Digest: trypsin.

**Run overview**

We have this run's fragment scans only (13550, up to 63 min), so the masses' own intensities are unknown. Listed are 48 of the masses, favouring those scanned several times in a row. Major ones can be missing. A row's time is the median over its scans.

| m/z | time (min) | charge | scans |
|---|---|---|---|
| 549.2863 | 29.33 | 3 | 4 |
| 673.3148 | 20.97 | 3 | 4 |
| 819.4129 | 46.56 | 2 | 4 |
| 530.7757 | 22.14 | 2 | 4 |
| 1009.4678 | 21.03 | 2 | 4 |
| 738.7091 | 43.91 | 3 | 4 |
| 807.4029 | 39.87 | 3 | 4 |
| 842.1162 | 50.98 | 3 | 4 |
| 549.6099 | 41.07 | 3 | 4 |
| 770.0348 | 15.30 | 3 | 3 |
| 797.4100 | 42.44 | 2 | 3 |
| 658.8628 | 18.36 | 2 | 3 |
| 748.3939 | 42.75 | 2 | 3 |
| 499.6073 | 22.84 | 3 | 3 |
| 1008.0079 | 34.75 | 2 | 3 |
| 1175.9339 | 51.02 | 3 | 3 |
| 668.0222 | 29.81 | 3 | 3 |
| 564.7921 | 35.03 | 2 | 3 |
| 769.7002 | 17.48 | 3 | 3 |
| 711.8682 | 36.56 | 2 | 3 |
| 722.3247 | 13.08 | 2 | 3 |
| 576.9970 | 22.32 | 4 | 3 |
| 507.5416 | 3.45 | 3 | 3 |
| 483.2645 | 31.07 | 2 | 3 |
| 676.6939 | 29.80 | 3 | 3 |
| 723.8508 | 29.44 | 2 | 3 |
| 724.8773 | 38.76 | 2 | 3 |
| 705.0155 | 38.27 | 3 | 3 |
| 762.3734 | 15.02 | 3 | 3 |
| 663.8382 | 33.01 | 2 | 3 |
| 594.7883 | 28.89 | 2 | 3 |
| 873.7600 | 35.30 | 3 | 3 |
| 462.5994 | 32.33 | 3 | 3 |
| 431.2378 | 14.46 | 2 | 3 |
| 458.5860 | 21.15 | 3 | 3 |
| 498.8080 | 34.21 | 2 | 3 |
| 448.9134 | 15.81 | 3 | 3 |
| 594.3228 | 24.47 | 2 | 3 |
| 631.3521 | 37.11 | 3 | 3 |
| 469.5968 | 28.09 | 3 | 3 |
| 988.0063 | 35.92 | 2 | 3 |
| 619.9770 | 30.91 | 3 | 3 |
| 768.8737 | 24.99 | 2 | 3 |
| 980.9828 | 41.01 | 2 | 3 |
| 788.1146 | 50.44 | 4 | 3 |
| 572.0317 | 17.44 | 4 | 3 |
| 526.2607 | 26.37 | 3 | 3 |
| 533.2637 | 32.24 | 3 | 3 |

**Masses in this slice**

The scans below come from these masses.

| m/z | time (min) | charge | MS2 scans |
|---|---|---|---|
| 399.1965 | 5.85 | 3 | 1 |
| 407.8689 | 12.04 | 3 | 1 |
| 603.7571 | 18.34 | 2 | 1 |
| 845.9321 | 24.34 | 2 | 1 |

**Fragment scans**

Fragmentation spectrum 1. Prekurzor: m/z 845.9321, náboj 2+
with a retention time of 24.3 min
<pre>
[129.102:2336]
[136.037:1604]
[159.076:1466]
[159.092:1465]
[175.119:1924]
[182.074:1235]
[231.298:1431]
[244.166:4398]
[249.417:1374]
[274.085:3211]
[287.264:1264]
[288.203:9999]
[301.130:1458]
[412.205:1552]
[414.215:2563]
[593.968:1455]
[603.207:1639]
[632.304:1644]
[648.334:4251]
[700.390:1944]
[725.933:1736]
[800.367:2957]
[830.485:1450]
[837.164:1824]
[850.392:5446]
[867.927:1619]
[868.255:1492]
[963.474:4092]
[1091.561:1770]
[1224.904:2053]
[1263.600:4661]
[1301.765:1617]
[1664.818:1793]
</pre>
Matched peaks: {"y1": 175.119, "y2": 288.203, "y6": 648.334, "y8": 850.392, "y9": 963.474, "y11": 1263.600, "y11^2+": 632.304, "int. YH": 301.130, "int. IYH": 414.215, "imm(W)": 159.092}
Candidate: KWIYHLSDGSTDLR 0.90

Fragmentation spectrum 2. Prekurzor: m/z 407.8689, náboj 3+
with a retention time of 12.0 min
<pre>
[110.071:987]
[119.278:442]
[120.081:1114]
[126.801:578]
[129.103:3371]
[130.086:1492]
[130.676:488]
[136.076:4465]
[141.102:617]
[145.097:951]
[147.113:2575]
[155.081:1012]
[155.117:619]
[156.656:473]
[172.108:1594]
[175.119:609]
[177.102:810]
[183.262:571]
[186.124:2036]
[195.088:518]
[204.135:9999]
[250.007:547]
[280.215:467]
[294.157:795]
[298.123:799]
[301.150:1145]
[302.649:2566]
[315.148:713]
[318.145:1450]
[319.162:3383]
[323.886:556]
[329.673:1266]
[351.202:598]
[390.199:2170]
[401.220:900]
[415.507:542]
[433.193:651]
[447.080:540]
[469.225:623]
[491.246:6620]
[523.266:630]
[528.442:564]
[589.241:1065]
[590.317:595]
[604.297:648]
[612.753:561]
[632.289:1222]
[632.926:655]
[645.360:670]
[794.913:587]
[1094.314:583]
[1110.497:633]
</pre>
Matched peaks: {"y1": 147.113, "y2": 204.135, "y3": 319.162, "y4": 390.199, "y5": 491.246, "y6": 590.317, "b2": 315.148, "b4": 469.225, "b5": 632.289, "y1-18": 129.103, "y1-17": 130.086, "y2-18": 186.124, "y3-18": 301.150, "b2-17": 298.123, "a5": 604.297, "int. PG": 155.081, "int. PGY": 318.145, "imm(Y)": 136.076}
Candidate: (+26.02)-C(+57.02)KPGYVTADGK 0.85; alternatively none of these 0.15

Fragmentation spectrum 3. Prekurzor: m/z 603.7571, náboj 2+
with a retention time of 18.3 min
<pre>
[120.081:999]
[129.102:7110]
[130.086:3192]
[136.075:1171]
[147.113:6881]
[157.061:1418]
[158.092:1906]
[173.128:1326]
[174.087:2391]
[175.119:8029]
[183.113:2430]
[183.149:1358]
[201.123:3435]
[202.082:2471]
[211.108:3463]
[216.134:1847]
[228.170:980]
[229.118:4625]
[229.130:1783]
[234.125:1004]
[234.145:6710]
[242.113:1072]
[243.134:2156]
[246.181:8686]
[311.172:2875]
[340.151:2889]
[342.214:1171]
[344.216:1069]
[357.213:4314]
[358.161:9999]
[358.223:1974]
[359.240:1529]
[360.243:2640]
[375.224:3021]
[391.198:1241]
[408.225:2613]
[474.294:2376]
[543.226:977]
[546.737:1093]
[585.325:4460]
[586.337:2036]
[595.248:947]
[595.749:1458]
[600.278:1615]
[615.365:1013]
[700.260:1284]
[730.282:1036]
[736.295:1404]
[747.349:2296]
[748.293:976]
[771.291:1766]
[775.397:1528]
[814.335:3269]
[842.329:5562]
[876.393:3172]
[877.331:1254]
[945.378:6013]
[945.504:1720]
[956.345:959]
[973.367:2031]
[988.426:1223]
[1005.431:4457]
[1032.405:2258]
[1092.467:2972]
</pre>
Matched peaks: -
Candidate: no reliable match

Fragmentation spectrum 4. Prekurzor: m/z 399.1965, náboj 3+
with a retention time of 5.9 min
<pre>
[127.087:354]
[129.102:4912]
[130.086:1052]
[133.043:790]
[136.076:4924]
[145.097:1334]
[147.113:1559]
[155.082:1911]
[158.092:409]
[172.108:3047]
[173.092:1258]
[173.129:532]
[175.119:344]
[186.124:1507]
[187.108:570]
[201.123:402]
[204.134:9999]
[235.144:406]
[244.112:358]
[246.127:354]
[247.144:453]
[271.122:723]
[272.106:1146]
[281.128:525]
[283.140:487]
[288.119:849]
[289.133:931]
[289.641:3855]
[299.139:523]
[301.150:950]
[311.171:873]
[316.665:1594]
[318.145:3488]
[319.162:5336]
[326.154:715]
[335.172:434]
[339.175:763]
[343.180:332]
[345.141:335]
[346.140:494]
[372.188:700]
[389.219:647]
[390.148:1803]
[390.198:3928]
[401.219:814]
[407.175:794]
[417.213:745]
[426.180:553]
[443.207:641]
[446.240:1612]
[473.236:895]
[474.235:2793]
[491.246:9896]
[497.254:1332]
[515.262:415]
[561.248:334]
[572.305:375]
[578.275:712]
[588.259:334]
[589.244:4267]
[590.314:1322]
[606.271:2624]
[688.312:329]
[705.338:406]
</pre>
Against scan 2, the neutral mass is about 26.02 Da lighter. Shared peaks include scan 2's y1, y2, y3, y4, y5 and y6. Moved by the same mass: that scan's b2 to 289.133, b4 to 443.207, b5 to 606.271.
Matched peaks: {"y1": 147.113, "y2": 204.134, "y3": 319.162, "y4": 390.198, "y5": 491.246, "y5^2+": 246.127, "y6": 590.314, "b2": 289.133, "b4": 443.207, "b5": 606.271, "b6": 705.338, "y1-18": 129.102, "y1-17": 130.086, "y2-18": 186.124, "y2-17": 187.108, "y3-18": 301.150, "y4-18": 372.188, "y5-18": 473.236, "y6-18": 572.305, "b2-18": 271.122, "b2-17": 272.106, "b4-17": 426.180, "b5-18": 588.259, "b5-17": 589.244, "b6-17": 688.312, "a1": 133.043, "a5": 578.275, "int. PG-28": 127.087, "int. TA-28": 145.097, "int. PG": 155.082, "int. TA": 173.092, "int. VT-28": 173.129, "int. VT": 201.123, "int. TAD": 288.119, "int. PGY": 318.145, "int. TADG": 345.141, "int. PGYV": 417.213, "int. KPGY": 446.240, "imm(Y)": 136.076}
Candidate: C(+57.02)KPGYVTADGK 0.99

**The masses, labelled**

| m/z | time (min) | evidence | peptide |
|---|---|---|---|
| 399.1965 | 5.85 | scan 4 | C(+57.02)KPGYVTADGK |
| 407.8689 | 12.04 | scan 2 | (+26.02)-C(+57.02)KPGYVTADGK |
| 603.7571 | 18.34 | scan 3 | unlabelled |
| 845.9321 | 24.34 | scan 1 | KWIYHLSDGSTDLR |